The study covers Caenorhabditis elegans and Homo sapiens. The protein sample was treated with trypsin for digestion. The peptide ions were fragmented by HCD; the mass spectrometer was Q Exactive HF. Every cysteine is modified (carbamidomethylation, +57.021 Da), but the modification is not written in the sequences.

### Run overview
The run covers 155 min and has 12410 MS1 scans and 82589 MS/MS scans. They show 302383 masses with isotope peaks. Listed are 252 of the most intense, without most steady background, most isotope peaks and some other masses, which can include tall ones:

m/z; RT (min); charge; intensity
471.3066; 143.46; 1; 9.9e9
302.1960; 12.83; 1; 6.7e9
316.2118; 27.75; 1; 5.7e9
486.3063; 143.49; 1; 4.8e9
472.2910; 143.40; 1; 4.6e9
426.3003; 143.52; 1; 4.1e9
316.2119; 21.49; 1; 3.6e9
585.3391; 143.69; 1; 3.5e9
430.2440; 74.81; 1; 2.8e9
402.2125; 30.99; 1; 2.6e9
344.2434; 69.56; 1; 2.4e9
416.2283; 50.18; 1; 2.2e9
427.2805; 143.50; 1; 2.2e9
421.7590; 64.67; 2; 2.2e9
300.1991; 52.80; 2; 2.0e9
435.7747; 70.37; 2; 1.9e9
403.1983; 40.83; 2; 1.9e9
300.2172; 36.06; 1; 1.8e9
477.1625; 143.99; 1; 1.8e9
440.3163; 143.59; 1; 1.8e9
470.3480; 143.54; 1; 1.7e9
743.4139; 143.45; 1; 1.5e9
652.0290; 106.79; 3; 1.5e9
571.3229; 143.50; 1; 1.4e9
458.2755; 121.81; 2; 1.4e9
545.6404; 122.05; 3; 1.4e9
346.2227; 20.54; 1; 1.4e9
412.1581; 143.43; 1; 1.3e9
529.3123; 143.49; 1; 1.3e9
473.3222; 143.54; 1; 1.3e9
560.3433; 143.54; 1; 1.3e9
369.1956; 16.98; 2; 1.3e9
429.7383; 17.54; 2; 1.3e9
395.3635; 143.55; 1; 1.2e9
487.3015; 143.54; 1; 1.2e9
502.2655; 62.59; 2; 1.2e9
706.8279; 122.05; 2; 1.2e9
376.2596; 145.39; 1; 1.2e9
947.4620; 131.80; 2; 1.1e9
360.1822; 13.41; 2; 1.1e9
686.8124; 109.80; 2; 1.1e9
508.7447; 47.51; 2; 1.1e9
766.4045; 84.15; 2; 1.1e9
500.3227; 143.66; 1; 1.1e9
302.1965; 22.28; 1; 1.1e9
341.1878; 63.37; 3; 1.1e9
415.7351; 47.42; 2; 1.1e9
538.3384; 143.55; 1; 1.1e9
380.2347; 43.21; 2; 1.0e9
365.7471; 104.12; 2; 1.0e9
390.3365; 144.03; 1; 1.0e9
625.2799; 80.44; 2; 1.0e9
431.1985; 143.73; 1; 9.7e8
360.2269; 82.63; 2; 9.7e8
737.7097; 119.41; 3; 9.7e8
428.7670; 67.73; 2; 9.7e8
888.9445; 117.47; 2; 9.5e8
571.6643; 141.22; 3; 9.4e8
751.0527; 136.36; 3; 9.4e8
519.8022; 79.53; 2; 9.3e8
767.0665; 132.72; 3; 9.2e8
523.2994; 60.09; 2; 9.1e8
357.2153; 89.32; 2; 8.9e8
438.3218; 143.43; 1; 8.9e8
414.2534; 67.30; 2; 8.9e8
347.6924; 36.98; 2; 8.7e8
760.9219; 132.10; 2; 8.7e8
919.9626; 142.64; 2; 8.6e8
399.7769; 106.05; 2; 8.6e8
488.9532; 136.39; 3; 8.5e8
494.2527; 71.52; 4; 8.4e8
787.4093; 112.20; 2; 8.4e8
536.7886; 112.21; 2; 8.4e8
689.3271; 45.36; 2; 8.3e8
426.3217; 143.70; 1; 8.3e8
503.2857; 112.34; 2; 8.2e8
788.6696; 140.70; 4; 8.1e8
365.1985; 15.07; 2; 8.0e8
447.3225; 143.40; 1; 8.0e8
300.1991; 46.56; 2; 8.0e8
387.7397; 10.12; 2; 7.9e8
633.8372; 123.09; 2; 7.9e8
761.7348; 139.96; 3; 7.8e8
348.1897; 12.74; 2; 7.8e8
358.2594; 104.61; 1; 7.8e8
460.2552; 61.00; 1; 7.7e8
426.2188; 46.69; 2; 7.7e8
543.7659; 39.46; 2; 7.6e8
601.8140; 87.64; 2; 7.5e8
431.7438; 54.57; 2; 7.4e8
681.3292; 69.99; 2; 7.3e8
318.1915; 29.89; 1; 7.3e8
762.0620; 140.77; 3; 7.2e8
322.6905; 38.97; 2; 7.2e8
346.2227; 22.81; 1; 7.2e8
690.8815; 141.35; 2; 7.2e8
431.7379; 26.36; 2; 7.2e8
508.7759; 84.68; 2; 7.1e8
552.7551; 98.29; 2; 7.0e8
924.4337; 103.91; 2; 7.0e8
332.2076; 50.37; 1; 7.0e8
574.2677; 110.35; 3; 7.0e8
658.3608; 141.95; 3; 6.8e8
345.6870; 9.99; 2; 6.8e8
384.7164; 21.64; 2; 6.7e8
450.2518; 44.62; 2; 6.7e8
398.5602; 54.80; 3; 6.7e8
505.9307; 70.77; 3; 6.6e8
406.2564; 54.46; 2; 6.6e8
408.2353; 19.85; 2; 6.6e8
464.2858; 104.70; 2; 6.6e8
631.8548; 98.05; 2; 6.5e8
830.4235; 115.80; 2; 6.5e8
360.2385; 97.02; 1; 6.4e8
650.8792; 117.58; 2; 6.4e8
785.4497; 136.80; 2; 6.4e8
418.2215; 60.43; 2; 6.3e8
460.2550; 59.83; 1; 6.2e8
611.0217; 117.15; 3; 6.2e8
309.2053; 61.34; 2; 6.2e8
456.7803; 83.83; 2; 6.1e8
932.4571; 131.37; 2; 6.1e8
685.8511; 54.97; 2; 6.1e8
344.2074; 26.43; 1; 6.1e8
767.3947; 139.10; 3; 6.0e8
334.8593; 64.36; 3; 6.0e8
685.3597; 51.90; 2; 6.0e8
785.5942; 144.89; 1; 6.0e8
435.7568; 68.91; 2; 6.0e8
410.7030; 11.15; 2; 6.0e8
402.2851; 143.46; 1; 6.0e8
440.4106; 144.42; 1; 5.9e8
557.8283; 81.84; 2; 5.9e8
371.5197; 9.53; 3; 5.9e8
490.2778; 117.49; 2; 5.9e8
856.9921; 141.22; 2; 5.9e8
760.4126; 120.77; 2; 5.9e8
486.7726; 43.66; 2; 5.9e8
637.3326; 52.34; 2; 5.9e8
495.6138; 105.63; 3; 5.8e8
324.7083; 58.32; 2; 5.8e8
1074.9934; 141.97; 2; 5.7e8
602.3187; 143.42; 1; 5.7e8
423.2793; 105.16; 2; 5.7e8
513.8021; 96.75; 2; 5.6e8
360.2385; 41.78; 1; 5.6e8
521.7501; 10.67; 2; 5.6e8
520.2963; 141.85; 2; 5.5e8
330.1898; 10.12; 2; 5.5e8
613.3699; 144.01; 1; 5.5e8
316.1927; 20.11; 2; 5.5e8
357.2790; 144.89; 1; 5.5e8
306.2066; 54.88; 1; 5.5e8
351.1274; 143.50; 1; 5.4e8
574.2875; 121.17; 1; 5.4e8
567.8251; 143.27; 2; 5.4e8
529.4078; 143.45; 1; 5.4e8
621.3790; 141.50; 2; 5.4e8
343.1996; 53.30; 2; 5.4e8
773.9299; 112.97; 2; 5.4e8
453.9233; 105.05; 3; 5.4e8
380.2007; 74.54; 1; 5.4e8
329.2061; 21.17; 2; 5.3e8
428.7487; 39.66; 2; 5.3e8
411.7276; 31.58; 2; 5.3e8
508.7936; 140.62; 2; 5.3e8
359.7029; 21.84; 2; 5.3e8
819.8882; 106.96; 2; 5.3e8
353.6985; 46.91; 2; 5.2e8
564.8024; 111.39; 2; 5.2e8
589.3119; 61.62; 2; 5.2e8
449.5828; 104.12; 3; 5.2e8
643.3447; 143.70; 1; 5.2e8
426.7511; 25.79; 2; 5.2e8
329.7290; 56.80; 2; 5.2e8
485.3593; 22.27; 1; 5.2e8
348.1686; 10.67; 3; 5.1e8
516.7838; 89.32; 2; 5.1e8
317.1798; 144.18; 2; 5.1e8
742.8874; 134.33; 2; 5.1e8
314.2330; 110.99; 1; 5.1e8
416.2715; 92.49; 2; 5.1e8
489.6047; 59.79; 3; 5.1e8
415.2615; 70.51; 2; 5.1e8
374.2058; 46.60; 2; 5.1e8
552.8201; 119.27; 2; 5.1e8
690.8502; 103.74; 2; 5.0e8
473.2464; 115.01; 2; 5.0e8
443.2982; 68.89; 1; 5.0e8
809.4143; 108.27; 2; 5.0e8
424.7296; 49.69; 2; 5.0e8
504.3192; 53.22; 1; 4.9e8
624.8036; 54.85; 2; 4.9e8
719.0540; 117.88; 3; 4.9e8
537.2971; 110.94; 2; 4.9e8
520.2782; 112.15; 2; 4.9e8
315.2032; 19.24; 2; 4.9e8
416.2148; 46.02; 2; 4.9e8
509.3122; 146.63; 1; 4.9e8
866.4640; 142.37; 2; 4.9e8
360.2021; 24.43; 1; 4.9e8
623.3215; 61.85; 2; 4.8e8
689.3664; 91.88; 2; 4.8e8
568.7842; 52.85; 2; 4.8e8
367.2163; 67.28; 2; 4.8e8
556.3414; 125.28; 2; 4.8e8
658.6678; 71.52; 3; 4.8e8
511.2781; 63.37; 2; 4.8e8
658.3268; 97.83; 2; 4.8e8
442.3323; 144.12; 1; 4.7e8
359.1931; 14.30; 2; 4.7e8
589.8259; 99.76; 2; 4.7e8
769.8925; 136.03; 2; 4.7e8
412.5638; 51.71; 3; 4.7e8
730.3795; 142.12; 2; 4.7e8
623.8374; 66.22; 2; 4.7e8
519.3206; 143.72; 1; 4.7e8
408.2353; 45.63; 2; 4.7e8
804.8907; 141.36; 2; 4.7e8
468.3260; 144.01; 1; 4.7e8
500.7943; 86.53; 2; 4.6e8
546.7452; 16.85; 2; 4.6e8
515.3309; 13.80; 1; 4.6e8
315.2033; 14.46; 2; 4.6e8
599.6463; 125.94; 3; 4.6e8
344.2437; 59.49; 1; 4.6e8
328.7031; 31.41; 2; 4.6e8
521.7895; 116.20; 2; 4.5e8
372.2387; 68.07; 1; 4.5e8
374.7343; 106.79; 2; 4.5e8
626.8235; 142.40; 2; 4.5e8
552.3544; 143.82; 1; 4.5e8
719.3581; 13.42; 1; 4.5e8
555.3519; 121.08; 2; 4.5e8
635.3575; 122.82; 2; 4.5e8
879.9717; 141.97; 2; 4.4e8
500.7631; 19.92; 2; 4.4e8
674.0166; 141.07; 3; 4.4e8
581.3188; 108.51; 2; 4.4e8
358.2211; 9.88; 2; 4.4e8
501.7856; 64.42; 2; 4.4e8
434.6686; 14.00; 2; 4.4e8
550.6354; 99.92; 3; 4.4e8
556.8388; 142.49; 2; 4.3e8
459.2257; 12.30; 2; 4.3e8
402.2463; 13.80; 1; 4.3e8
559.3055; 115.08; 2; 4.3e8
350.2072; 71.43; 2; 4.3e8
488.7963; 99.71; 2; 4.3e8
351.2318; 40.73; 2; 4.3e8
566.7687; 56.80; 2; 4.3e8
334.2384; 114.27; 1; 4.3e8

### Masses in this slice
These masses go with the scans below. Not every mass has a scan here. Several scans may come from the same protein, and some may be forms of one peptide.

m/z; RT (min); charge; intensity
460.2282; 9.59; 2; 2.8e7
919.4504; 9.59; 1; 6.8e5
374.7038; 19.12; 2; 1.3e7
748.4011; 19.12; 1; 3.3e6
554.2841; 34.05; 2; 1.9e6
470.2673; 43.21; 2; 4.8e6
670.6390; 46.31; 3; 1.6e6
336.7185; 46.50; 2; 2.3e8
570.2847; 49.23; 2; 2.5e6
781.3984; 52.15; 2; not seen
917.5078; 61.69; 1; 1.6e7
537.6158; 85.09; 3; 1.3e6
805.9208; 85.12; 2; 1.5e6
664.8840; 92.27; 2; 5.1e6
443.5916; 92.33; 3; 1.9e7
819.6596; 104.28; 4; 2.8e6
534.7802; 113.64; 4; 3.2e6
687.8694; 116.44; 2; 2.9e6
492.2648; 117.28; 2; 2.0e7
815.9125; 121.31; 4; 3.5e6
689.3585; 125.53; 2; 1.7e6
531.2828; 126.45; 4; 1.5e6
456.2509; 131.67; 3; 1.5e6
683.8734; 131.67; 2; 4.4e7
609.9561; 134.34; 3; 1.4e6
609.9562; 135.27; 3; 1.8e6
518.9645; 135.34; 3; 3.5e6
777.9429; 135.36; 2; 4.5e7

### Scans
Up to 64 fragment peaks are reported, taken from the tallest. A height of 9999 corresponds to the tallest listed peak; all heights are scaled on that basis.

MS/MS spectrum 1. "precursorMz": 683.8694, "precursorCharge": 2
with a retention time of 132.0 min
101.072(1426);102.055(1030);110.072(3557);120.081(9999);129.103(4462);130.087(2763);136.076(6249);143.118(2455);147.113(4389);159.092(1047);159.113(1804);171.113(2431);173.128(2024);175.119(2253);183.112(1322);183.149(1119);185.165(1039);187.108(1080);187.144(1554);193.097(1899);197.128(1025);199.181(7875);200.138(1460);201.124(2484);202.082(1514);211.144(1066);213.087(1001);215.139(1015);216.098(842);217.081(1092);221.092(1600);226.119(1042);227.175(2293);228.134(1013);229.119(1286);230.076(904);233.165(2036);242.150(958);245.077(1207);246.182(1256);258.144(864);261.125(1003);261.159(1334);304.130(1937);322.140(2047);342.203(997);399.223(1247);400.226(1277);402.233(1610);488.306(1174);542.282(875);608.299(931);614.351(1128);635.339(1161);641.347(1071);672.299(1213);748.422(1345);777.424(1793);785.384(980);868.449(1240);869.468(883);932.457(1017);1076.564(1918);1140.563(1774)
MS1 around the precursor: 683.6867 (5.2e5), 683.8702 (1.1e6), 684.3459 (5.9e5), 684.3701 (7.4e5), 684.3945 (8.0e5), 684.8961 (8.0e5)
Identified fragments:
| m/z | ion |
|---|---|
| 147.113 | y1 +K |
| 246.182 | y2 +V |
| 488.306 | y4 +LE |
| 635.339 | y5 +M(ox) |
| 748.422 | y6 +L |
| 1140.563 | y9 +DNY |
| 227.175 | b2 +IL |
| 342.203 | b3 +D |
| 129.103 | y1-H2O |
| 130.087 | y1-NH3 |
| 1076.564 | y9-CH4SO |
| 199.181 | a2 |
| 102.055 | imm. E |
| 136.076 | imm. Y |
Call: ILDNYLM(ox)LEVK
Match confidence: confident, 99%
Source protein: Condensin complex subunit dpy-26 (dpy-26, G5EGE9)

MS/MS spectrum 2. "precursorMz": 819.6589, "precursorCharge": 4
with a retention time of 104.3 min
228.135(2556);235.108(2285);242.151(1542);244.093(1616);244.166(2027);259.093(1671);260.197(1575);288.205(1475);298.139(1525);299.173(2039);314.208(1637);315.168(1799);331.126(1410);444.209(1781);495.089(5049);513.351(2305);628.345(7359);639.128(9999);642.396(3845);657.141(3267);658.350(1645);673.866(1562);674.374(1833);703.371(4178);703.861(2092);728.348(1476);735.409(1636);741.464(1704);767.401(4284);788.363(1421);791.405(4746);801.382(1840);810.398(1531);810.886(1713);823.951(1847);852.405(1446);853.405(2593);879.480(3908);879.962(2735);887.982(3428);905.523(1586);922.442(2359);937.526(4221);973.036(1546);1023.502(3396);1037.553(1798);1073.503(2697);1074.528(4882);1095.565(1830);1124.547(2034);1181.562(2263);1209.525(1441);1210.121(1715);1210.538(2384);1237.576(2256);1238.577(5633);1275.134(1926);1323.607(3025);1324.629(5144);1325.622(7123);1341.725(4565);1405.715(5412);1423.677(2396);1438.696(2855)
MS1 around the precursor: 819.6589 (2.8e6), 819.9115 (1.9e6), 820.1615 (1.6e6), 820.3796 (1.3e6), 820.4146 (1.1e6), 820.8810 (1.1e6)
Identified fragments:
| m/z | ion |
|---|---|
| 244.166 | y2 +PK |
| 513.351 | y4 +IR |
| 642.396 | y5 +E |
| 741.464 | y6 +V |
| 1405.715 | y11 |
| 703.371 | y11^2 |
| 767.401 | y12^2 +K |
| 823.951 | y13^2 +I |
| 887.982 | y14^2 +Q |
| 937.526 | y15^2 +V |
| 973.036 | y16^2 +A |
| 1037.553 | y17^2 +E |
| 1210.121 | y20^2 +SEE |
| 444.209 | b4 |
| 728.348 | b7 +GQV |
| 1438.696 | b25^2 |
| 1341.725 | y11-CH4SO |
| 735.409 | y12-CH4SO^2 |
| 879.480 | y14-NH3^2 |
| 905.523 | y15-CH4SO^2 |
| 298.139 | b3-H2O |
| 299.173 | AVQ internal |
| 331.126 | SDQ internal |
Call: LSDQGQVESEEEAVQIKPQEM(ox)YVEIRPK
Match confidence: confident, 99%
Source protein: Integrin beta pat-3 (pat-3, Q27874)

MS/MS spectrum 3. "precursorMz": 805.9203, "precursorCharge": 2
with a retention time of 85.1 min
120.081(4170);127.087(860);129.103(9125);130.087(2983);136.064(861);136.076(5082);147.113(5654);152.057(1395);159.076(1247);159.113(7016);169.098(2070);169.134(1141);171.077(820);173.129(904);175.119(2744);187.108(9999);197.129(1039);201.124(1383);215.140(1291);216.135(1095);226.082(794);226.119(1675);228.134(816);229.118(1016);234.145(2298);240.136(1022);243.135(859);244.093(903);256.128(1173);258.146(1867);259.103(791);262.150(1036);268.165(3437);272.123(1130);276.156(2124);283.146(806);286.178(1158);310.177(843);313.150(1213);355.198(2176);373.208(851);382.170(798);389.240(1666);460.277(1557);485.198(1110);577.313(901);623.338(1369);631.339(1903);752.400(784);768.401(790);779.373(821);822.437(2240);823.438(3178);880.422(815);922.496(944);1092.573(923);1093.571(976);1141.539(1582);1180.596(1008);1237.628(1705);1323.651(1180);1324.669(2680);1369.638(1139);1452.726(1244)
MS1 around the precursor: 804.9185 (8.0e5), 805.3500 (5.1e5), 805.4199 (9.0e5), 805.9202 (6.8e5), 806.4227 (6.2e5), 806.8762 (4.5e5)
Identified fragments:
| m/z | ion |
|---|---|
| 147.113 | y1 +K |
| 234.145 | y2 +S |
| 577.313 | y5 +TLE |
| 779.373 | y7 +SD |
| 880.422 | y8 +T |
| 1141.539 | y10 +FN |
| 1369.638 | y12 +EV |
| 129.103 | y1-H2O |
| 130.087 | y1-NH3 |
| 216.135 | y2-H2O |
| 120.081 | imm. F |
Call: KLEVFNTSDTLESK
Match confidence: confident, 99%
Source protein: Condensin complex subunit dpy-26 (dpy-26, G5EGE9)

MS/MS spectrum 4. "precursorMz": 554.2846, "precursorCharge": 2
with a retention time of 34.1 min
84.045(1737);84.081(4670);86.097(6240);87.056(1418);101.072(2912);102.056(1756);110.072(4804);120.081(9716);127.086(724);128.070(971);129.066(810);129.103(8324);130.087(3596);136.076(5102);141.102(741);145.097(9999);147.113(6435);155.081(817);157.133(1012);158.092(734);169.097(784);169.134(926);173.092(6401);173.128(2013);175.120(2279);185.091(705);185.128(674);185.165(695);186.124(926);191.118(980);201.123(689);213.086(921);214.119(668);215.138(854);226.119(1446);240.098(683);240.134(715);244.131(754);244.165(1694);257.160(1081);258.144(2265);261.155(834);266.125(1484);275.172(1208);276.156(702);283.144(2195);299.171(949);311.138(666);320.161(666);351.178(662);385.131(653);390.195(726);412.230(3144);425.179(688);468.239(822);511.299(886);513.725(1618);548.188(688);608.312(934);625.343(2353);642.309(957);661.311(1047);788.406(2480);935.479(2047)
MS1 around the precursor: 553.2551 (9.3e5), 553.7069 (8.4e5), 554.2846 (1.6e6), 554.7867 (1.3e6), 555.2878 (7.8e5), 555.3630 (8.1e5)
Identified fragments:
| m/z | ion |
|---|---|
| 147.113 | y1 +K |
| 275.172 | y2 +Q |
| 412.230 | y3 +H |
| 511.299 | y4 +V |
| 625.343 | y5 +N |
| 788.406 | y6 +Y |
| 935.479 | y7 +F |
| 468.239 | y7^2 |
| 173.092 | b2 +TA |
| 320.161 | b3 +F |
| 129.103 | y1-H2O |
| 130.087 | y1-NH3 |
| 257.160 | y2-H2O |
| 258.144 | y2-NH3 |
| 608.312 | y5-NH3 |
| 155.081 | b2-H2O |
| 145.097 | a2 |
| 186.124 | NV-CO internal |
| 214.119 | NV internal |
| 266.125 | HQ internal |
| 283.144 | FY-CO internal |
| 311.138 | FY internal |
| 351.178 | NVH internal |
| 425.179 | FYN internal |
| 84.045 | imm. Q-NH3 |
| 84.081 | imm. K-NH3 |
| 87.056 | imm. N |
| 101.072 | imm. Q |
| 110.072 | imm. H |
| 120.081 | imm. F |
| 136.076 | imm. Y |
Call: TAFYNVHQK
Match confidence: confident, 99%
Source protein: Small ribosomal subunit protein uS15m (mrps-15, Q9NAP9)

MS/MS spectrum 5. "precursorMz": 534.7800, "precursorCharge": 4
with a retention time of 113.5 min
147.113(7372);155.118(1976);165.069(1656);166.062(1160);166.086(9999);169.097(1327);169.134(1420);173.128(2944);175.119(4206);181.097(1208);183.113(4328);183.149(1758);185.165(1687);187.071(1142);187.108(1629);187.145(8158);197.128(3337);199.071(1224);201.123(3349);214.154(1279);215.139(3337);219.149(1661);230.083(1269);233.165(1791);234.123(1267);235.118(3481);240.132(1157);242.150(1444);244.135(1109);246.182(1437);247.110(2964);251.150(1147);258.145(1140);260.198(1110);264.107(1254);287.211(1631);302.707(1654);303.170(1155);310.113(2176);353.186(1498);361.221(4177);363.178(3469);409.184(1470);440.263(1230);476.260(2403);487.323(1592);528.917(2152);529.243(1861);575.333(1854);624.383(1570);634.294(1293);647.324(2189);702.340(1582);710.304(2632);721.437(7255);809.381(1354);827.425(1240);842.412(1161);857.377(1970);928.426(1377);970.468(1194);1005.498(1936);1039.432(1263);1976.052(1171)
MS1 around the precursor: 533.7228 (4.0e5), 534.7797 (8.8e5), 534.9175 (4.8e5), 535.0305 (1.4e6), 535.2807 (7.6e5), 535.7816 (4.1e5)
Identified fragments:
| m/z | ion |
|---|---|
| 147.113 | y1 +K |
| 246.182 | y2 +V |
| 487.323 | y4 +QL |
| 624.383 | y5 +H |
| 721.437 | y6 +P |
| 361.221 | y6^2 |
| 247.110 | b2 +VM(ox) |
| 183.113 | b2-CH4SO |
Call: VM(ox)QLN(deam)GHVGFDSLPHQLVK
Match confidence: likely, 75%
Source protein: Septin-type G domain-containing protein (unc-61, Q8I4C9), if the peptide is right

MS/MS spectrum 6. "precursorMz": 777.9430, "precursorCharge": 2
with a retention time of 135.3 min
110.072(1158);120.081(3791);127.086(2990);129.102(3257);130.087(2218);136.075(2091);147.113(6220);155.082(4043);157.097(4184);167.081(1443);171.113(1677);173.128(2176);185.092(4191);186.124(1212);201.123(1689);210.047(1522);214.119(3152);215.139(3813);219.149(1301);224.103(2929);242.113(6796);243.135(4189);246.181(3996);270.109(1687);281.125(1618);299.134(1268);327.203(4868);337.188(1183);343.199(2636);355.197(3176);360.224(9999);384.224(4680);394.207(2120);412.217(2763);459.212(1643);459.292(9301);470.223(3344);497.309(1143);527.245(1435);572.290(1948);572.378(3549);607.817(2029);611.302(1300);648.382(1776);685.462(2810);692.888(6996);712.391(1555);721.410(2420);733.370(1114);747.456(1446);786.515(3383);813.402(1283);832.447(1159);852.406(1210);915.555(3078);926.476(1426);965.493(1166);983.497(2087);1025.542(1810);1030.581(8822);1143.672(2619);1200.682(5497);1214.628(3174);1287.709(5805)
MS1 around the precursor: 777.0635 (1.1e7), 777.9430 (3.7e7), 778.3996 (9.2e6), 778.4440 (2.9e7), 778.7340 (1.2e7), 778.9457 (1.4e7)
Identified fragments:
| m/z | ion |
|---|---|
| 147.113 | y1 +K |
| 246.181 | y2 +V |
| 360.224 | y3 +N |
| 459.292 | y4 +V |
| 572.378 | y5 +I |
| 685.462 | y6 +L |
| 786.515 | y7 +T |
| 915.555 | y8 +E |
| 1030.581 | y9 +D |
| 1143.672 | y10 +L |
| 1200.682 | y11 +G |
| 1287.709 | y12 +S |
| 692.888 | y13^2 +P |
| 721.410 | y14^2 +G |
| 171.113 | b2 +IG |
| 355.197 | b4 +PS |
| 412.217 | b5 +G |
| 983.497 | b10 |
| 129.102 | y1-H2O |
| 130.087 | y1-NH3 |
| 343.199 | y3-NH3 |
| 712.391 | y14-H2O^2 |
| 337.188 | b4-H2O |
| 394.207 | b5-H2O |
| 852.406 | b9-H2O |
| 965.493 | b10-H2O |
| 327.203 | a4 |
| 384.224 | a5 |
| 127.086 | GP-CO internal |
| 155.082 | GP internal |
| 157.097 | PS-CO internal |
| 167.081 | PS-H2O internal |
| 185.092 | PS internal |
| 186.124 | VN-CO internal |
| 214.119 | VN internal |
| 215.139 | TL internal |
| 224.103 | GPS-H2O internal |
| 242.113 | GPS internal |
| 299.134 | GPSG internal |
| 459.212 | LDET internal |
| 470.223 | PSGLD internal |
Call: IGPSGLDETLIVNVK
Match confidence: confident, 99%
Source protein: Integrin beta pat-3 (pat-3, Q27874)
Likely also present: ELVPGDLVEVSVGDK [z=2] - b2 243.135, b6 611.302, y7 733.370, y8 832.447, y12 1214.628

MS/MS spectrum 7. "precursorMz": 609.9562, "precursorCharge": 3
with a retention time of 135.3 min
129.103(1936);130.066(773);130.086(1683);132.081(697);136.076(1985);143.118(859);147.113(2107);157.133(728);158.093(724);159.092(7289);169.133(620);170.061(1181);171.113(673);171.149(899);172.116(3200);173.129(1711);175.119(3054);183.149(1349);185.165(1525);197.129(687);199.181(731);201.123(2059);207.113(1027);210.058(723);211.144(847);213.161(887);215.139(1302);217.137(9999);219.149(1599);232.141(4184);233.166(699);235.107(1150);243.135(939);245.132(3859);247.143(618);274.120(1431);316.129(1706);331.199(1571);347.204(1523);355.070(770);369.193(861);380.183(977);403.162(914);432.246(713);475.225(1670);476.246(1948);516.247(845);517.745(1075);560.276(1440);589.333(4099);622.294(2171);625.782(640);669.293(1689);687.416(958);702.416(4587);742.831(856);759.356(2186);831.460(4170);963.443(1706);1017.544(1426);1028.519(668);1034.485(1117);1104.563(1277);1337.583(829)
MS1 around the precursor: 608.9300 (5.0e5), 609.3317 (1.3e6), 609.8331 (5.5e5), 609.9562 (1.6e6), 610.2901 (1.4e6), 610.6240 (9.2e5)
Identified fragments:
| m/z | ion |
|---|---|
| 175.119 | y1 +R |
| 232.141 | y2 +G |
| 475.225 | y5 +AGD |
| 622.294 | y6 +F |
| 759.356 | y7 +H |
| 380.183 | y7^2 |
| 963.443 | y9 +GF |
| 1034.485 | y10 +A |
| 517.745 | y10^2 |
| 625.782 | y12^2 +TD |
| 1337.583 | y13 +S |
| 669.293 | y13^2 |
| 742.831 | y14^2 +F |
| 245.132 | b2 +MI |
| 158.093 | y1-NH3 |
| 217.137 | a2 |
Call: MIVFSTDAGFHFAGDGR
Match confidence: confident, 99%
Source protein: Integrin beta pat-3 (pat-3, Q27874)

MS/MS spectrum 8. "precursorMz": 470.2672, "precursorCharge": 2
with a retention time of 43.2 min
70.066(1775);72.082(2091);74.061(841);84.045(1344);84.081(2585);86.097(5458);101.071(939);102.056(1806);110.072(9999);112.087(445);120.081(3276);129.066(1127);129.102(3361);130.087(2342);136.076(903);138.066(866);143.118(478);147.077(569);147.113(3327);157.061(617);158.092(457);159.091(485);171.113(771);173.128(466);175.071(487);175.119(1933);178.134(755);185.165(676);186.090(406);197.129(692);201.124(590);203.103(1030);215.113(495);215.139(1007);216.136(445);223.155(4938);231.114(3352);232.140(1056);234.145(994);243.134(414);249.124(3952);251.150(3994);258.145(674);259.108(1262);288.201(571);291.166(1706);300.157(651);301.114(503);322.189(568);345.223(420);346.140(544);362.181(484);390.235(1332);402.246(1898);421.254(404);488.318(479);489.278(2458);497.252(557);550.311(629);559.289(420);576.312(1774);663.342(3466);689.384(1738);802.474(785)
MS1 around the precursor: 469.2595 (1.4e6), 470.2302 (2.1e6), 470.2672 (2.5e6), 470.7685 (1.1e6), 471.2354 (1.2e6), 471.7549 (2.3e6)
Identified fragments:
| m/z | ion |
|---|---|
| 147.113 | y1 +K |
| 234.145 | y2 +S |
| 291.166 | y3 +G |
| 390.235 | y4 +V |
| 689.384 | y7 +GIE |
| 802.474 | y8 +L |
| 251.150 | b2 +HL |
| 421.254 | b4 +GI |
| 129.102 | y1-H2O |
| 130.087 | y1-NH3 |
| 216.136 | y2-H2O |
| 223.155 | a2 |
| 143.118 | LG-CO internal |
| 171.113 | LG internal |
| 215.139 | IE-CO internal |
| 243.134 | IE internal |
| 300.157 | GIE internal |
| 72.082 | imm. V |
| 84.045 | imm. E-H2O |
| 84.081 | imm. K-NH3 |
| 86.097 | imm. L/I |
| 102.056 | imm. E |
| 110.072 | imm. H |
Call: HLGIEVGSK
Match confidence: confident, 99%
Source protein: Lysine-specific demethylase 7 homolog (jmjd-1.2, Q9GYI0)

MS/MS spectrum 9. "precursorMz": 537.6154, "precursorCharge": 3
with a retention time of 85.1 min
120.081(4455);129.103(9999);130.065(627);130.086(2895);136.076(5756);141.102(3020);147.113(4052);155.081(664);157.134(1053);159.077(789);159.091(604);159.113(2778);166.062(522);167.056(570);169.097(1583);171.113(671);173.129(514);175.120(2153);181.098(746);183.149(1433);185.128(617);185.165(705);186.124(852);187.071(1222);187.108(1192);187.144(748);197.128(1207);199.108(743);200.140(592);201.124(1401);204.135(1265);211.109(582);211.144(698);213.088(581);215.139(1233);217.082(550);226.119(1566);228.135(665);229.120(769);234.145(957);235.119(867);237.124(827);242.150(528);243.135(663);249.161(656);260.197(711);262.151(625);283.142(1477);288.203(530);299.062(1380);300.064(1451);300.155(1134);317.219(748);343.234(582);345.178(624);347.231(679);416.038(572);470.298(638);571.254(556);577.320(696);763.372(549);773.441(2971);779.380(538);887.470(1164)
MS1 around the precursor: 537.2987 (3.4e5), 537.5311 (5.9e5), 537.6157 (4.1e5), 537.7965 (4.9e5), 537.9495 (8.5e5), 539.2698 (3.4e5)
The same neutral mass as scan 3, at another charge and at about the same time. Recurring here: that scan's y1, y2, y5 and y7.
Identified fragments:
| m/z | ion |
|---|---|
| 147.113 | y1 +K |
| 234.145 | y2 +S |
| 577.320 | y5 +TLE |
| 779.380 | y7 +SD |
| 470.298 | b4 |
| 129.103 | y1-H2O |
| 130.086 | y1-NH3 |
| 345.178 | y3-H2O |
| 343.234 | a3 |
| 120.081 | imm. F |
Call: KLEVFNTSDTLESK
Match confidence: probable, 90%
Source protein: Condensin complex subunit dpy-26 (dpy-26, G5EGE9)

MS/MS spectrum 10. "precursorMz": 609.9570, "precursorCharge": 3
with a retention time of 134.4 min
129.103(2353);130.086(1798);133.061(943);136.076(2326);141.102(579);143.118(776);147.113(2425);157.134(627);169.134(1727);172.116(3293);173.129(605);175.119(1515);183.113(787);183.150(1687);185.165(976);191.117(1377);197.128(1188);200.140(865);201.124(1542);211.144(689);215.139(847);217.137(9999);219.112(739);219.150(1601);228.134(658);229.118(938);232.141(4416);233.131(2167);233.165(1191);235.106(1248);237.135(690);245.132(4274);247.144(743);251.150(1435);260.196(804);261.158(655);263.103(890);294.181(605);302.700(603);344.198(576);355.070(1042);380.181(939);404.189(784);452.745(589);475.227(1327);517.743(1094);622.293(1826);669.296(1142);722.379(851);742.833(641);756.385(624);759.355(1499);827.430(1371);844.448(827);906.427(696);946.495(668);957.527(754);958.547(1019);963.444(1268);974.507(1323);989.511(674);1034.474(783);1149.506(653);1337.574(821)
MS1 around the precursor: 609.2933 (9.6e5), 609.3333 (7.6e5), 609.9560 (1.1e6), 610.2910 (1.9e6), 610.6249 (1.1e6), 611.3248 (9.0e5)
The same precursor as scan 7. Recurring here: that scan's y7, y7^2, y9, y10, y10^2, y13, y13^2 and y14^2.
Identified fragments:
| m/z | ion |
|---|---|
| 175.119 | y1 +R |
| 232.141 | y2 +G |
| 404.189 | y4 +GD |
| 475.227 | y5 +A |
| 622.293 | y6 +F |
| 759.355 | y7 +H |
| 380.181 | y7^2 |
| 906.427 | y8 +F |
| 963.444 | y9 +G |
| 1034.474 | y10 +A |
| 517.743 | y10^2 |
| 1149.506 | y11 +D |
| 1337.574 | y13 +ST |
| 669.296 | y13^2 |
| 742.833 | y14^2 +F |
| 245.132 | b2 +MI |
| 344.198 | b3 +V |
| 217.137 | a2 |
Call: MIVFSTDAGFHFAGDGR
Match confidence: confident, 99%
Source protein: Integrin beta pat-3 (pat-3, Q27874)

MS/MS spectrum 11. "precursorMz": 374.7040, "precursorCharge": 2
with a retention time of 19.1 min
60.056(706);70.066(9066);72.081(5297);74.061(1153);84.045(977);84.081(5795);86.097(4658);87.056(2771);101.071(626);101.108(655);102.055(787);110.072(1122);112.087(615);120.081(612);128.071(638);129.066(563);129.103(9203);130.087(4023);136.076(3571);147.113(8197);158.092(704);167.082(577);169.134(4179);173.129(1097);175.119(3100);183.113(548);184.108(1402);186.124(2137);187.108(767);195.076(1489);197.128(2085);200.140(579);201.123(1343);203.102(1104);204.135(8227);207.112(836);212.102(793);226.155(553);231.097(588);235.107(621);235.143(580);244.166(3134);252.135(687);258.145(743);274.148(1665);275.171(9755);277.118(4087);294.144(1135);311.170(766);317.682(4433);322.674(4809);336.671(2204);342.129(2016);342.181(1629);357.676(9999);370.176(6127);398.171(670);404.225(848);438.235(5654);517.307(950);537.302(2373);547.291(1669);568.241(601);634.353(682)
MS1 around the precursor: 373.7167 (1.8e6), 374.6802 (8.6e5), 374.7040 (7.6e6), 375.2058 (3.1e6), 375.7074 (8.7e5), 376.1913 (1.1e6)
Identified fragments:
| m/z | ion |
|---|---|
| 147.113 | y1 +K |
| 204.135 | y2 +G |
| 275.171 | y3 +A |
| 438.235 | y4 +Y |
| 537.302 | y5 +V |
| 634.353 | y6 +P |
| 317.682 | y6^2 |
| 212.102 | b2 +NP |
| 311.170 | b3 +V |
| 129.103 | y1-H2O |
| 130.087 | y1-NH3 |
| 186.124 | y2-H2O |
| 187.108 | y2-NH3 |
| 258.145 | y3-NH3 |
| 195.076 | b2-NH3 |
| 294.144 | b3-NH3 |
| 87.056 | a1 |
| 184.108 | a2 |
| 101.071 | AG-CO internal |
| 129.066 | AG internal |
| 169.134 | PV-CO internal |
| 197.128 | PV internal |
| 207.112 | YA-CO internal |
| 235.107 | YA internal |
| 70.066 | imm. P |
| 72.081 | imm. V |
| 84.081 | imm. K-NH3 |
| 101.108 | imm. K |
| 136.076 | imm. Y |
Call: NPVYAGK
Match confidence: confident, 99%
Source protein: Integrin beta pat-3 (pat-3, Q27874)

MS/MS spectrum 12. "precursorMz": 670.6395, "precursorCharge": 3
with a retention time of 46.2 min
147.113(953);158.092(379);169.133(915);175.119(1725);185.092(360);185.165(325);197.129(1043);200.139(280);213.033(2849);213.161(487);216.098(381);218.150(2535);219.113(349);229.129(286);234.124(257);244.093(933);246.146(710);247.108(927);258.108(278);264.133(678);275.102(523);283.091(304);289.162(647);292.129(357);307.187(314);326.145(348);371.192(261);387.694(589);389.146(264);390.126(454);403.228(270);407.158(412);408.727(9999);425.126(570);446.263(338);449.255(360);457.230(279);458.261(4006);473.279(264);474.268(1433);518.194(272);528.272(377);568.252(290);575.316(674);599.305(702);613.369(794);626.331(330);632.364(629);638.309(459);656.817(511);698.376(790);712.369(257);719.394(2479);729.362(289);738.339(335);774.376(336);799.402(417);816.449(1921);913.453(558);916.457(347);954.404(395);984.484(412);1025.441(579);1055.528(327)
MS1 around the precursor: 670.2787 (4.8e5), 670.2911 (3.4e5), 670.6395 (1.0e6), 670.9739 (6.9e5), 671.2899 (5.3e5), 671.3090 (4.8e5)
Identified fragments:
| m/z | ion |
|---|---|
| 175.119 | y1 +R |
| 474.268 | y4 +PTT |
| 575.316 | y5 +T |
| 712.369 | y6 +H |
| 799.402 | y7 +S |
| 913.453 | y8 +N |
| 457.230 | y8^2 |
| 984.484 | y9 +A |
| 1055.528 | y10 +A |
| 528.272 | y10^2 |
| 656.817 | y13^2 +GAE |
| 738.339 | y14^2 +Y |
| 292.129 | b2 +QY |
| 407.158 | b3 +D |
| 158.092 | y1-NH3 |
| 275.102 | b2-NH3 |
| 389.146 | b3-H2O |
| 390.126 | b3-NH3 |
| 518.194 | b4-NH3 |
| 264.133 | a2 |
| 258.108 | GAE internal |
| 326.145 | SHT internal |
Call: QYDQYGAEAANSHTPTTR
Match confidence: confident, 99%
Source protein: DnaJ homolog subfamily B member 1 (dnj-1, Q17438)

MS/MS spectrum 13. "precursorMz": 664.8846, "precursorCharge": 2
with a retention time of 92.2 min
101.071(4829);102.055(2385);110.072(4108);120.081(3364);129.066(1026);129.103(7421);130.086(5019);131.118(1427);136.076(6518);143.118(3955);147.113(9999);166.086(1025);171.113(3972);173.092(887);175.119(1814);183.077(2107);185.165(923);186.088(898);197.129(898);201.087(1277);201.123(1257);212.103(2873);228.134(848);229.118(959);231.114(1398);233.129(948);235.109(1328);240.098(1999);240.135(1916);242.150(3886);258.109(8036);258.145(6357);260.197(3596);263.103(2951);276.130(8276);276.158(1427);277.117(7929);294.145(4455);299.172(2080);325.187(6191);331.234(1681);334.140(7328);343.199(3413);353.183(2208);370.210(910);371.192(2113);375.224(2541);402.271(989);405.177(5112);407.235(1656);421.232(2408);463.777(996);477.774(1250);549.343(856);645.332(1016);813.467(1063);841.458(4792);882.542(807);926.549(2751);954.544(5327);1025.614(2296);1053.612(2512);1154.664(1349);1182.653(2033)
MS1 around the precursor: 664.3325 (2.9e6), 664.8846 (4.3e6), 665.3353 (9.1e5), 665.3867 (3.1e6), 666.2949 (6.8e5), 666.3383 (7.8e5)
Identified fragments:
| m/z | ion |
|---|---|
| 147.113 | y1 +K |
| 276.158 | y2 +E |
| 375.224 | y3 +V |
| 645.332 | b5 |
| 841.458 | b7 +PV |
| 421.232 | b7^2 |
| 954.544 | b8 +I |
| 477.774 | b8^2 |
| 1053.612 | b9 +V |
| 1182.653 | b10 +E |
| 129.103 | y1-H2O |
| 130.086 | y1-NH3 |
| 258.145 | y2-H2O |
| 233.129 | a2 |
| 813.467 | a7 |
| 926.549 | a8 |
| 1025.614 | a9 |
| 1154.664 | a10 |
| 102.055 | imm. E |
| 136.076 | imm. Y |
Call: YPDRIPVIVEK
Match confidence: confident, 98%
Source protein: Protein lgg-1 (lgg-1, Q09490)

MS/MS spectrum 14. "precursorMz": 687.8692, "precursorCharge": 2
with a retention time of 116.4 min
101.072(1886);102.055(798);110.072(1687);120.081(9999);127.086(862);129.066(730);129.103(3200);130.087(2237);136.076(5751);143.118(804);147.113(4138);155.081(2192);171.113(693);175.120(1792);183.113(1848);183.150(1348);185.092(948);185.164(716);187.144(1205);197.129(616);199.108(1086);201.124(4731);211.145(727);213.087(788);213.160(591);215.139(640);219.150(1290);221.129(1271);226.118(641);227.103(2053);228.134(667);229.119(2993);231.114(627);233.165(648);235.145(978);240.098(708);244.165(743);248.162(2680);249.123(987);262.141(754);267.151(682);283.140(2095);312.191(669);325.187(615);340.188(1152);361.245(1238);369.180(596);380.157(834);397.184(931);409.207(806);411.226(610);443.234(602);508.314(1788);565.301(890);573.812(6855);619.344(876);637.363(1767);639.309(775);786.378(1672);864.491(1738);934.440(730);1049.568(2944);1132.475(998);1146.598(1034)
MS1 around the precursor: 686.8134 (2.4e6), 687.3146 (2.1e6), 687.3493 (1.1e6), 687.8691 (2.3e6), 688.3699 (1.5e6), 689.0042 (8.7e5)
Identified fragments:
| m/z | ion |
|---|---|
| 147.113 | y1 +K |
| 248.162 | y2 +T |
| 361.245 | y3 +L |
| 508.314 | y4 +F |
| 637.363 | y5 +E |
| 864.491 | y7 +NI |
| 1049.568 | y9 +GQ |
| 573.812 | y10^2 +P |
| 229.119 | b2 +LD |
| 129.103 | y1-H2O |
| 130.087 | y1-NH3 |
| 619.344 | y5-H2O |
| 565.301 | y10-NH3^2 |
| 201.124 | a2 |
| 127.086 | PG-CO internal |
| 155.081 | PG internal |
| 185.092 | DP-CO internal |
| 187.144 | LT-CO internal |
| 197.129 | LT-H2O internal |
| 213.087 | DP internal |
| 215.139 | LT internal |
| 228.134 | NI internal |
| 283.140 | PGQ internal |
| 397.184 | PGQN internal |
| 639.309 | PGQNIE internal |
| 101.072 | imm. Q |
| 102.055 | imm. E |
| 120.081 | imm. F |
Call: LDPGQNIEFLTK
Match confidence: confident, 99%
Source protein: DnaJ homolog subfamily B member 1 (dnj-1, Q17438)

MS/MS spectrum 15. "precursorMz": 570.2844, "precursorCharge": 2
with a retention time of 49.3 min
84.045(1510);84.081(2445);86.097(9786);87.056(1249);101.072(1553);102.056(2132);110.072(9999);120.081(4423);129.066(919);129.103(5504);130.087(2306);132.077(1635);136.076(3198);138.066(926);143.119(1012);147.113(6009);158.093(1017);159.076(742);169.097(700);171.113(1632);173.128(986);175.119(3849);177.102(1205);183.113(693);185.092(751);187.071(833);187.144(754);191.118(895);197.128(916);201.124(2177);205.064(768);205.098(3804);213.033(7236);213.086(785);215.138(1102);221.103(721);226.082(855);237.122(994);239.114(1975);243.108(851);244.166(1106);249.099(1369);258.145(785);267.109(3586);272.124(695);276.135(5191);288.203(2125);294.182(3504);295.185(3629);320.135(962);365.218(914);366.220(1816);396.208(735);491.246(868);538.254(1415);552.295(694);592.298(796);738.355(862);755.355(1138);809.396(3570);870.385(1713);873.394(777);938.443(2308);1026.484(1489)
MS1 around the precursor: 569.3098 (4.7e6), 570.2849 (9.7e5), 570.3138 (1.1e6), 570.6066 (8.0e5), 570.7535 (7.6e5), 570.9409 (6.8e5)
Identified fragments:
| m/z | ion |
|---|---|
| 147.113 | y1 +K |
| 491.246 | y4 +SEQ |
| 592.298 | y5 +T |
| 755.355 | y6 +Y |
| 870.385 | y7 +D |
| 1026.484 | y9 +GV |
| 171.113 | b2 +LG |
| 129.103 | y1-H2O |
| 130.087 | y1-NH3 |
| 258.145 | y2-NH3 |
| 143.119 | a2 |
| 272.124 | GVD internal |
| 84.045 | imm. E-H2O |
| 84.081 | imm. K-NH3 |
| 86.097 | imm. L/I |
| 101.072 | imm. Q |
| 102.056 | imm. E |
| 136.076 | imm. Y |
Call: LGVDYTSEQK
Match confidence: confident, 99%
Source protein: DnaJ homolog subfamily B member 1 (dnj-1, Q17438)

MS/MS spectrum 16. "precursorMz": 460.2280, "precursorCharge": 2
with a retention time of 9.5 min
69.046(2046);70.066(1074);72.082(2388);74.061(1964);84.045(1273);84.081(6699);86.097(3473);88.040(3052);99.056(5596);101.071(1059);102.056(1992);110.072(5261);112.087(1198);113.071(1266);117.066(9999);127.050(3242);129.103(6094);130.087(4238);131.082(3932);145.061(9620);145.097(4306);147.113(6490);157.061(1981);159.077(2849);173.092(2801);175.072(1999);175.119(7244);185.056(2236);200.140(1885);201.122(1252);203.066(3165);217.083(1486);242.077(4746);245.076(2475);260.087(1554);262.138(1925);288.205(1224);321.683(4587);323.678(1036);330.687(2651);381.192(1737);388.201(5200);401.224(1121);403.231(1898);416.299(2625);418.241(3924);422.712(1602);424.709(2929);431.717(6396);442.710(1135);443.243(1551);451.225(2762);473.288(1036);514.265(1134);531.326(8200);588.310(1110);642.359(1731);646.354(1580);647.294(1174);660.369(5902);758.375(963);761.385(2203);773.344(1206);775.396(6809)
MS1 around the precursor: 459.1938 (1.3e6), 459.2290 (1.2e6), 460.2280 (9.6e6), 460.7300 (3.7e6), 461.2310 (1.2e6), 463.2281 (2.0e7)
Identified fragments:
| m/z | ion |
|---|---|
| 147.113 | y1 +K |
| 416.299 | y3 +IR |
| 531.326 | y4 +D |
| 646.354 | y5 +D |
| 323.678 | y5^2 |
| 761.385 | y6 +D |
| 381.192 | y6^2 |
| 424.709 | y7^2 +S |
| 159.077 | b2 +AS |
| 773.344 | b7 |
| 129.103 | y1-H2O |
| 130.087 | y1-NH3 |
| 131.082 | a2 |
| 451.225 | p-H2O^2 |
| 84.081 | imm. K-NH3 |
| 86.097 | imm. L/I |
| 88.040 | imm. D |
| 112.087 | imm. R-NH3 |
Call: ASDDDIRK
Match confidence: confident, 99%
Source protein: DnaJ homolog subfamily B member 1 (dnj-1, Q17438)

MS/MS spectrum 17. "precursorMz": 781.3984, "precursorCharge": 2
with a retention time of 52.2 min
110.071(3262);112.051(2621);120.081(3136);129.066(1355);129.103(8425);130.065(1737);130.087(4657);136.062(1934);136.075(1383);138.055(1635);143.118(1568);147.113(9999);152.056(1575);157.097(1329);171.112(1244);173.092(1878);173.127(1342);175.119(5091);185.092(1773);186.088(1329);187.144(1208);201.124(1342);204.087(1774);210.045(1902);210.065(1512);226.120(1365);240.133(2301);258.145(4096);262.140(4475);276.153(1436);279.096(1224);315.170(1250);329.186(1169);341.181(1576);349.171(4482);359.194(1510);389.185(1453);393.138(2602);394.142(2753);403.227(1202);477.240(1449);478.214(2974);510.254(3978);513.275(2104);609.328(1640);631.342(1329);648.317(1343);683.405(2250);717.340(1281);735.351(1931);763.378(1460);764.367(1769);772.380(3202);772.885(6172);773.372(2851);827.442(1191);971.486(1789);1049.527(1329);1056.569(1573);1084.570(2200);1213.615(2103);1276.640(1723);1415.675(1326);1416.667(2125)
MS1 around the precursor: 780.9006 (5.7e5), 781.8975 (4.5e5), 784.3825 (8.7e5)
Identified fragments:
| m/z | ion |
|---|---|
| 147.113 | y1 +K |
| 262.140 | y2 +D |
| 349.171 | y3 +S |
| 478.214 | y4 +E |
| 648.317 | y6 +GL |
| 735.351 | y7 +S |
| 1049.527 | y10 +SIN |
| 513.275 | b4 |
| 827.442 | b7 +SIN |
| 971.486 | b9 +SG |
| 1084.570 | b10 +L |
| 1213.615 | b11 +E |
| 1415.675 | b13 +SD |
| 129.103 | y1-H2O |
| 130.087 | y1-NH3 |
| 717.340 | y7-H2O |
| 477.240 | b9-H2O^2 |
| 772.380 | p-H2O^2 |
| 772.885 | p-NH3^2 |
| 240.133 | SGL-H2O internal |
| 258.145 | SGL internal |
| 1416.667 | b13 isotope |
Call: QRIDSINSGLESDK
Match confidence: confident, 99%
Source protein: Defective in cullin neddylation protein 1 (dcn-1, Q9U3C8)

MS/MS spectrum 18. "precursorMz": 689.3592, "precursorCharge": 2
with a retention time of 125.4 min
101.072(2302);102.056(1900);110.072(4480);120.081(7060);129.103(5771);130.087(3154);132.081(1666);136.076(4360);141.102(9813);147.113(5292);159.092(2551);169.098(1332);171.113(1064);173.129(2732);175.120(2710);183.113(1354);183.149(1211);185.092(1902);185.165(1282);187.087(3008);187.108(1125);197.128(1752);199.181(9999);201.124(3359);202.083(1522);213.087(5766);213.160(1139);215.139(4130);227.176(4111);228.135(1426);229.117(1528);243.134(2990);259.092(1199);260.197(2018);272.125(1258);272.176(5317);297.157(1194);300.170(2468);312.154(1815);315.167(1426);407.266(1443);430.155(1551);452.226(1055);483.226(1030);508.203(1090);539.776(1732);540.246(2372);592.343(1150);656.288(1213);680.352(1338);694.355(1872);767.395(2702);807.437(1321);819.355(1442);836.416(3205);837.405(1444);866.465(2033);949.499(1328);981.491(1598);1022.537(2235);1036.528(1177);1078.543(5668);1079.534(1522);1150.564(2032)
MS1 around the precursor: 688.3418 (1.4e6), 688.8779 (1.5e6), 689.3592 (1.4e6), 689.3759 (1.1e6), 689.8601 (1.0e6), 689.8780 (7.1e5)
Identified fragments:
| m/z | ion |
|---|---|
| 147.113 | y1 +K |
| 260.197 | y2 +I |
| 767.395 | y7 |
| 866.465 | y8 +V |
| 981.491 | y9 +D |
| 1078.543 | y10 +P |
| 539.776 | y10^2 |
| 300.170 | b2 +LW |
| 129.103 | y1-H2O |
| 130.087 | y1-NH3 |
| 272.176 | a2 |
| 312.154 | PDV internal |
| 315.167 | VSGA internal |
| 102.056 | imm. E |
| 136.076 | imm. Y |
| 159.092 | imm. W |
Call: LWPDVSGAEYIK
Match confidence: confident, 99%
Source protein: Lysine-specific demethylase 7 homolog (jmjd-1.2, Q9GYI0)
Likely also present: LLNSIDENAFLK [z=2] - b2 227.176, y3 407.266, y5 592.343, y7 836.416, y8 949.499, y9 1036.528

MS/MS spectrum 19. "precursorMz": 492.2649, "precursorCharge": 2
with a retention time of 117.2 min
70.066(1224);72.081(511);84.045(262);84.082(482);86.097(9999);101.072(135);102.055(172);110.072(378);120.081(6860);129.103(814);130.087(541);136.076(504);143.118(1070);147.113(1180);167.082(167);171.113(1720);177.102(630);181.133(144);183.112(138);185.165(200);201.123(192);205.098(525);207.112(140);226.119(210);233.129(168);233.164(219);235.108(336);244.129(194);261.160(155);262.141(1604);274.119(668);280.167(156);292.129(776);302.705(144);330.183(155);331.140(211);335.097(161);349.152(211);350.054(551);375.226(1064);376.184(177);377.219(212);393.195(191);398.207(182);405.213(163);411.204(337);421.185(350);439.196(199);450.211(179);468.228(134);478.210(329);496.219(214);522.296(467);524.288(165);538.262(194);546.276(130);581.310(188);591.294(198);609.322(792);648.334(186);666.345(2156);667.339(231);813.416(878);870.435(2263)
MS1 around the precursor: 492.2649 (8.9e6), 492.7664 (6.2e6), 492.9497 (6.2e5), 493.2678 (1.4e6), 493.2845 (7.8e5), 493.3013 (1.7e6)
Identified fragments:
| m/z | ion |
|---|---|
| 147.113 | y1 +K |
| 262.141 | y2 +D |
| 375.226 | y3 +I |
| 522.296 | y4 +F |
| 609.322 | y5 +S |
| 666.345 | y6 +G |
| 813.416 | y7 +F |
| 870.435 | y8 +G |
| 171.113 | b2 +LG |
| 129.103 | y1-H2O |
| 130.087 | y1-NH3 |
| 244.129 | y2-H2O |
| 648.334 | y6-H2O |
| 398.207 | y7-H2O^2 |
| 591.294 | b6-H2O |
| 143.118 | a2 |
| 177.102 | GF-CO internal |
| 205.098 | GF internal |
| 207.112 | SF-CO internal |
| 233.164 | FI-CO internal |
| 235.108 | SF internal |
| 261.160 | FI internal |
| 274.119 | FGS-H2O internal |
| 292.129 | FGS internal |
| 349.152 | GFGS internal |
| 376.184 | FID internal |
| 405.213 | GSFI internal |
| 439.196 | FGSF internal |
| 84.082 | imm. K-NH3 |
| 86.097 | imm. L/I |
| 120.081 | imm. F |
Call: LGFGSFIDK
Match confidence: confident, 99%
Source protein: Integrin beta pat-3 (pat-3, Q27874)

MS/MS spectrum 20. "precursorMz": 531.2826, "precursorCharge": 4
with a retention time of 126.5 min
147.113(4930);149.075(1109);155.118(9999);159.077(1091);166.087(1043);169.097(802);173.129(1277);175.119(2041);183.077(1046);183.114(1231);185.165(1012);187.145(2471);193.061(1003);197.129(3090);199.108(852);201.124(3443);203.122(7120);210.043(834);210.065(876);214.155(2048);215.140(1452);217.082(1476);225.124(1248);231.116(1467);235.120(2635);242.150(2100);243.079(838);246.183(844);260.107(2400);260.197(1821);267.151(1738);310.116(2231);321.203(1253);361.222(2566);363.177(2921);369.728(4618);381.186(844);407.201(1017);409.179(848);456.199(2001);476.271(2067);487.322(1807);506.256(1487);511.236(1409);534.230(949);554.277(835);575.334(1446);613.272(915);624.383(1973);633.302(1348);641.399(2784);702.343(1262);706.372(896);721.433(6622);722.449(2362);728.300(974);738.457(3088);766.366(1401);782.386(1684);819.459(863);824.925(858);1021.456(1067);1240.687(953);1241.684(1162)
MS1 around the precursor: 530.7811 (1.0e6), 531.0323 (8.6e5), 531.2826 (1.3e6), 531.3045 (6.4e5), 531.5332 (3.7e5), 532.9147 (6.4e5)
Identified fragments:
| m/z | ion |
|---|---|
| 147.113 | y1 +K |
| 246.183 | y2 +V |
| 487.322 | y4 +QL |
| 624.383 | y5 +H |
| 721.433 | y6 +P |
| 361.222 | y6^2 |
| 824.925 | y15^2 |
| 231.116 | b2 +VM |
| 203.122 | a2 |
| 310.116 | N(deam)GH internal |
| 363.177 | PHQ internal |
| 575.334 | PHQLV internal |
Call: VMQLN(deam)GHVGFDSLPHQLVK at M+2
Match confidence: probable, 85%
Source protein: Septin-type G domain-containing protein (unc-61, Q8I4C9)

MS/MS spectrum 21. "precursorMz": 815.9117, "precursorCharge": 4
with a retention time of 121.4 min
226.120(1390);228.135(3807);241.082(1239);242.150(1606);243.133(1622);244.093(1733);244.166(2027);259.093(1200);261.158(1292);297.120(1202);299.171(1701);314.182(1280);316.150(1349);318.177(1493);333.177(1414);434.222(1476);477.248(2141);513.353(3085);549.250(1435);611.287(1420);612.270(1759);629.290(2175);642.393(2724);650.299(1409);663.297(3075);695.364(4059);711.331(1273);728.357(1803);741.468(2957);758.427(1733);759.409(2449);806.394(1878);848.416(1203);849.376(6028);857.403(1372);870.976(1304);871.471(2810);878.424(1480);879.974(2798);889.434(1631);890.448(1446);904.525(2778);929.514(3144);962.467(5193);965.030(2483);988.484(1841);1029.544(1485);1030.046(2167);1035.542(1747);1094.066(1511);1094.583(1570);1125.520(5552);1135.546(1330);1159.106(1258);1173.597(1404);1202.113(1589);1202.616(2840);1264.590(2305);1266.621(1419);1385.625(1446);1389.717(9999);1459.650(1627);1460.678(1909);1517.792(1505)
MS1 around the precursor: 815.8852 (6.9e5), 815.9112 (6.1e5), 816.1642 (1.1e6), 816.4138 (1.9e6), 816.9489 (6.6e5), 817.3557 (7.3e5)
Identified fragments:
| m/z | ion |
|---|---|
| 244.166 | y2 +PK |
| 513.353 | y4 +IR |
| 642.393 | y5 +E |
| 741.468 | y6 +V |
| 904.525 | y7 +Y |
| 1389.717 | y11 |
| 695.364 | y11^2 |
| 1517.792 | y12 +K |
| 759.409 | y12^2 |
| 879.974 | y14^2 +QI |
| 929.514 | y15^2 +V |
| 965.030 | y16^2 +A |
| 1029.544 | y17^2 +E |
| 1094.066 | y18^2 +E |
| 1202.113 | y20^2 +SE |
| 1266.621 | y21^2 +E |
| 316.150 | b3 +LSD |
| 629.290 | b6 +QGQ |
| 728.357 | b7 +V |
| 857.403 | b8 +E |
| 870.976 | y14-H2O^2 |
| 871.471 | y14-NH3^2 |
| 611.287 | b6-H2O |
| 612.270 | b6-NH3 |
| 711.331 | b7-NH3 |
| 226.120 | PQ internal |
| 228.135 | QV internal |
| 241.082 | EE-H2O internal |
| 242.150 | QI internal |
| 243.133 | EI internal |
| 244.093 | DQ internal |
| 259.093 | EE internal |
| 299.171 | AVQ internal |
| 1030.046 | y17^2 isotope |
| 1202.616 | y20^2 isotope |
Call: LSDQGQVESEEEAVQIKPQEMYVEIRPK at M+1
Match confidence: confident, 99%
Source protein: Integrin beta pat-3 (pat-3, Q27874)

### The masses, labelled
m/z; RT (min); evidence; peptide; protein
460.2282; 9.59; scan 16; ASDDDIRK; dnj-1
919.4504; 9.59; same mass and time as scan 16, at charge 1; ASDDDIRK; dnj-1
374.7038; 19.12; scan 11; NPVYAGK; pat-3
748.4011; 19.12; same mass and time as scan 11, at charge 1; NPVYAGK; pat-3
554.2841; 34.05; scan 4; TAFYNVHQK; mrps-15
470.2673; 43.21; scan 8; HLGIEVGSK; jmjd-1.2
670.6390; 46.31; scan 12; QYDQYGAEAANSHTPTTR; dnj-1
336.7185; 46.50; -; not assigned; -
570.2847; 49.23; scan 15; LGVDYTSEQK; dnj-1
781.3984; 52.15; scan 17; QRIDSINSGLESDK; dcn-1
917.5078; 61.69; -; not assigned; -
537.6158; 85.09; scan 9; KLEVFNTSDTLESK; dpy-26
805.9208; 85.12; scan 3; KLEVFNTSDTLESK; dpy-26
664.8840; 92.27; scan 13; YPDRIPVIVEK; lgg-1
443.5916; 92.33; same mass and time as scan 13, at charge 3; YPDRIPVIVEK; lgg-1
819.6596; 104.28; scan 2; LSDQGQVESEEEAVQIKPQEM(ox)YVEIRPK; pat-3
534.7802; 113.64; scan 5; VM(ox)QLN(deam)GHVGFDSLPHQLVK (uncertain); unc-61, if the peptide is right
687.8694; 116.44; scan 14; LDPGQNIEFLTK; dnj-1
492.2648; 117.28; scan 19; LGFGSFIDK; pat-3
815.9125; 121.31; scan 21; LSDQGQVESEEEAVQIKPQEMYVEIRPK at M+1; pat-3
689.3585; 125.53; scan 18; LWPDVSGAEYIK; jmjd-1.2
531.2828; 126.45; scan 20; VMQLN(deam)GHVGFDSLPHQLVK at M+2; unc-61
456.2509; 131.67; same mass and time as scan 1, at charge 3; ILDNYLM(ox)LEVK; dpy-26
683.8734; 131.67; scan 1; ILDNYLM(ox)LEVK; dpy-26
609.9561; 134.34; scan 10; MIVFSTDAGFHFAGDGR; pat-3
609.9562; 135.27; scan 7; MIVFSTDAGFHFAGDGR; pat-3
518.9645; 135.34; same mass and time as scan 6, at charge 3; IGPSGLDETLIVNVK; pat-3
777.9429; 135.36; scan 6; IGPSGLDETLIVNVK; pat-3

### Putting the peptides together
- Scans 1, 3 and 9: 2 peptides of Condensin complex subunit dpy-26 (dpy-26, G5EGE9). These scans cover residues 341-351 and 484-497 of its 1263 residues.
- Scans 2, 6, 7, 10, 11, 19 and 21: 5 peptides of Integrin beta pat-3 (pat-3, Q27874). These scans cover residues 108-135, 191-199, 281-297, 455-469 and 801-807 of its 809 residues.
- Scans 8 and 18: 2 peptides of Lysine-specific demethylase 7 homolog (jmjd-1.2, Q9GYI0). These scans cover residues 314-322 and 465-476 of its 910 residues.
- Scans 12, 14, 15 and 16: 4 peptides of DnaJ homolog subfamily B member 1 (dnj-1, Q17438). These scans cover residues 39-50, 117-126, 148-155 and 196-213 of its 401 residues.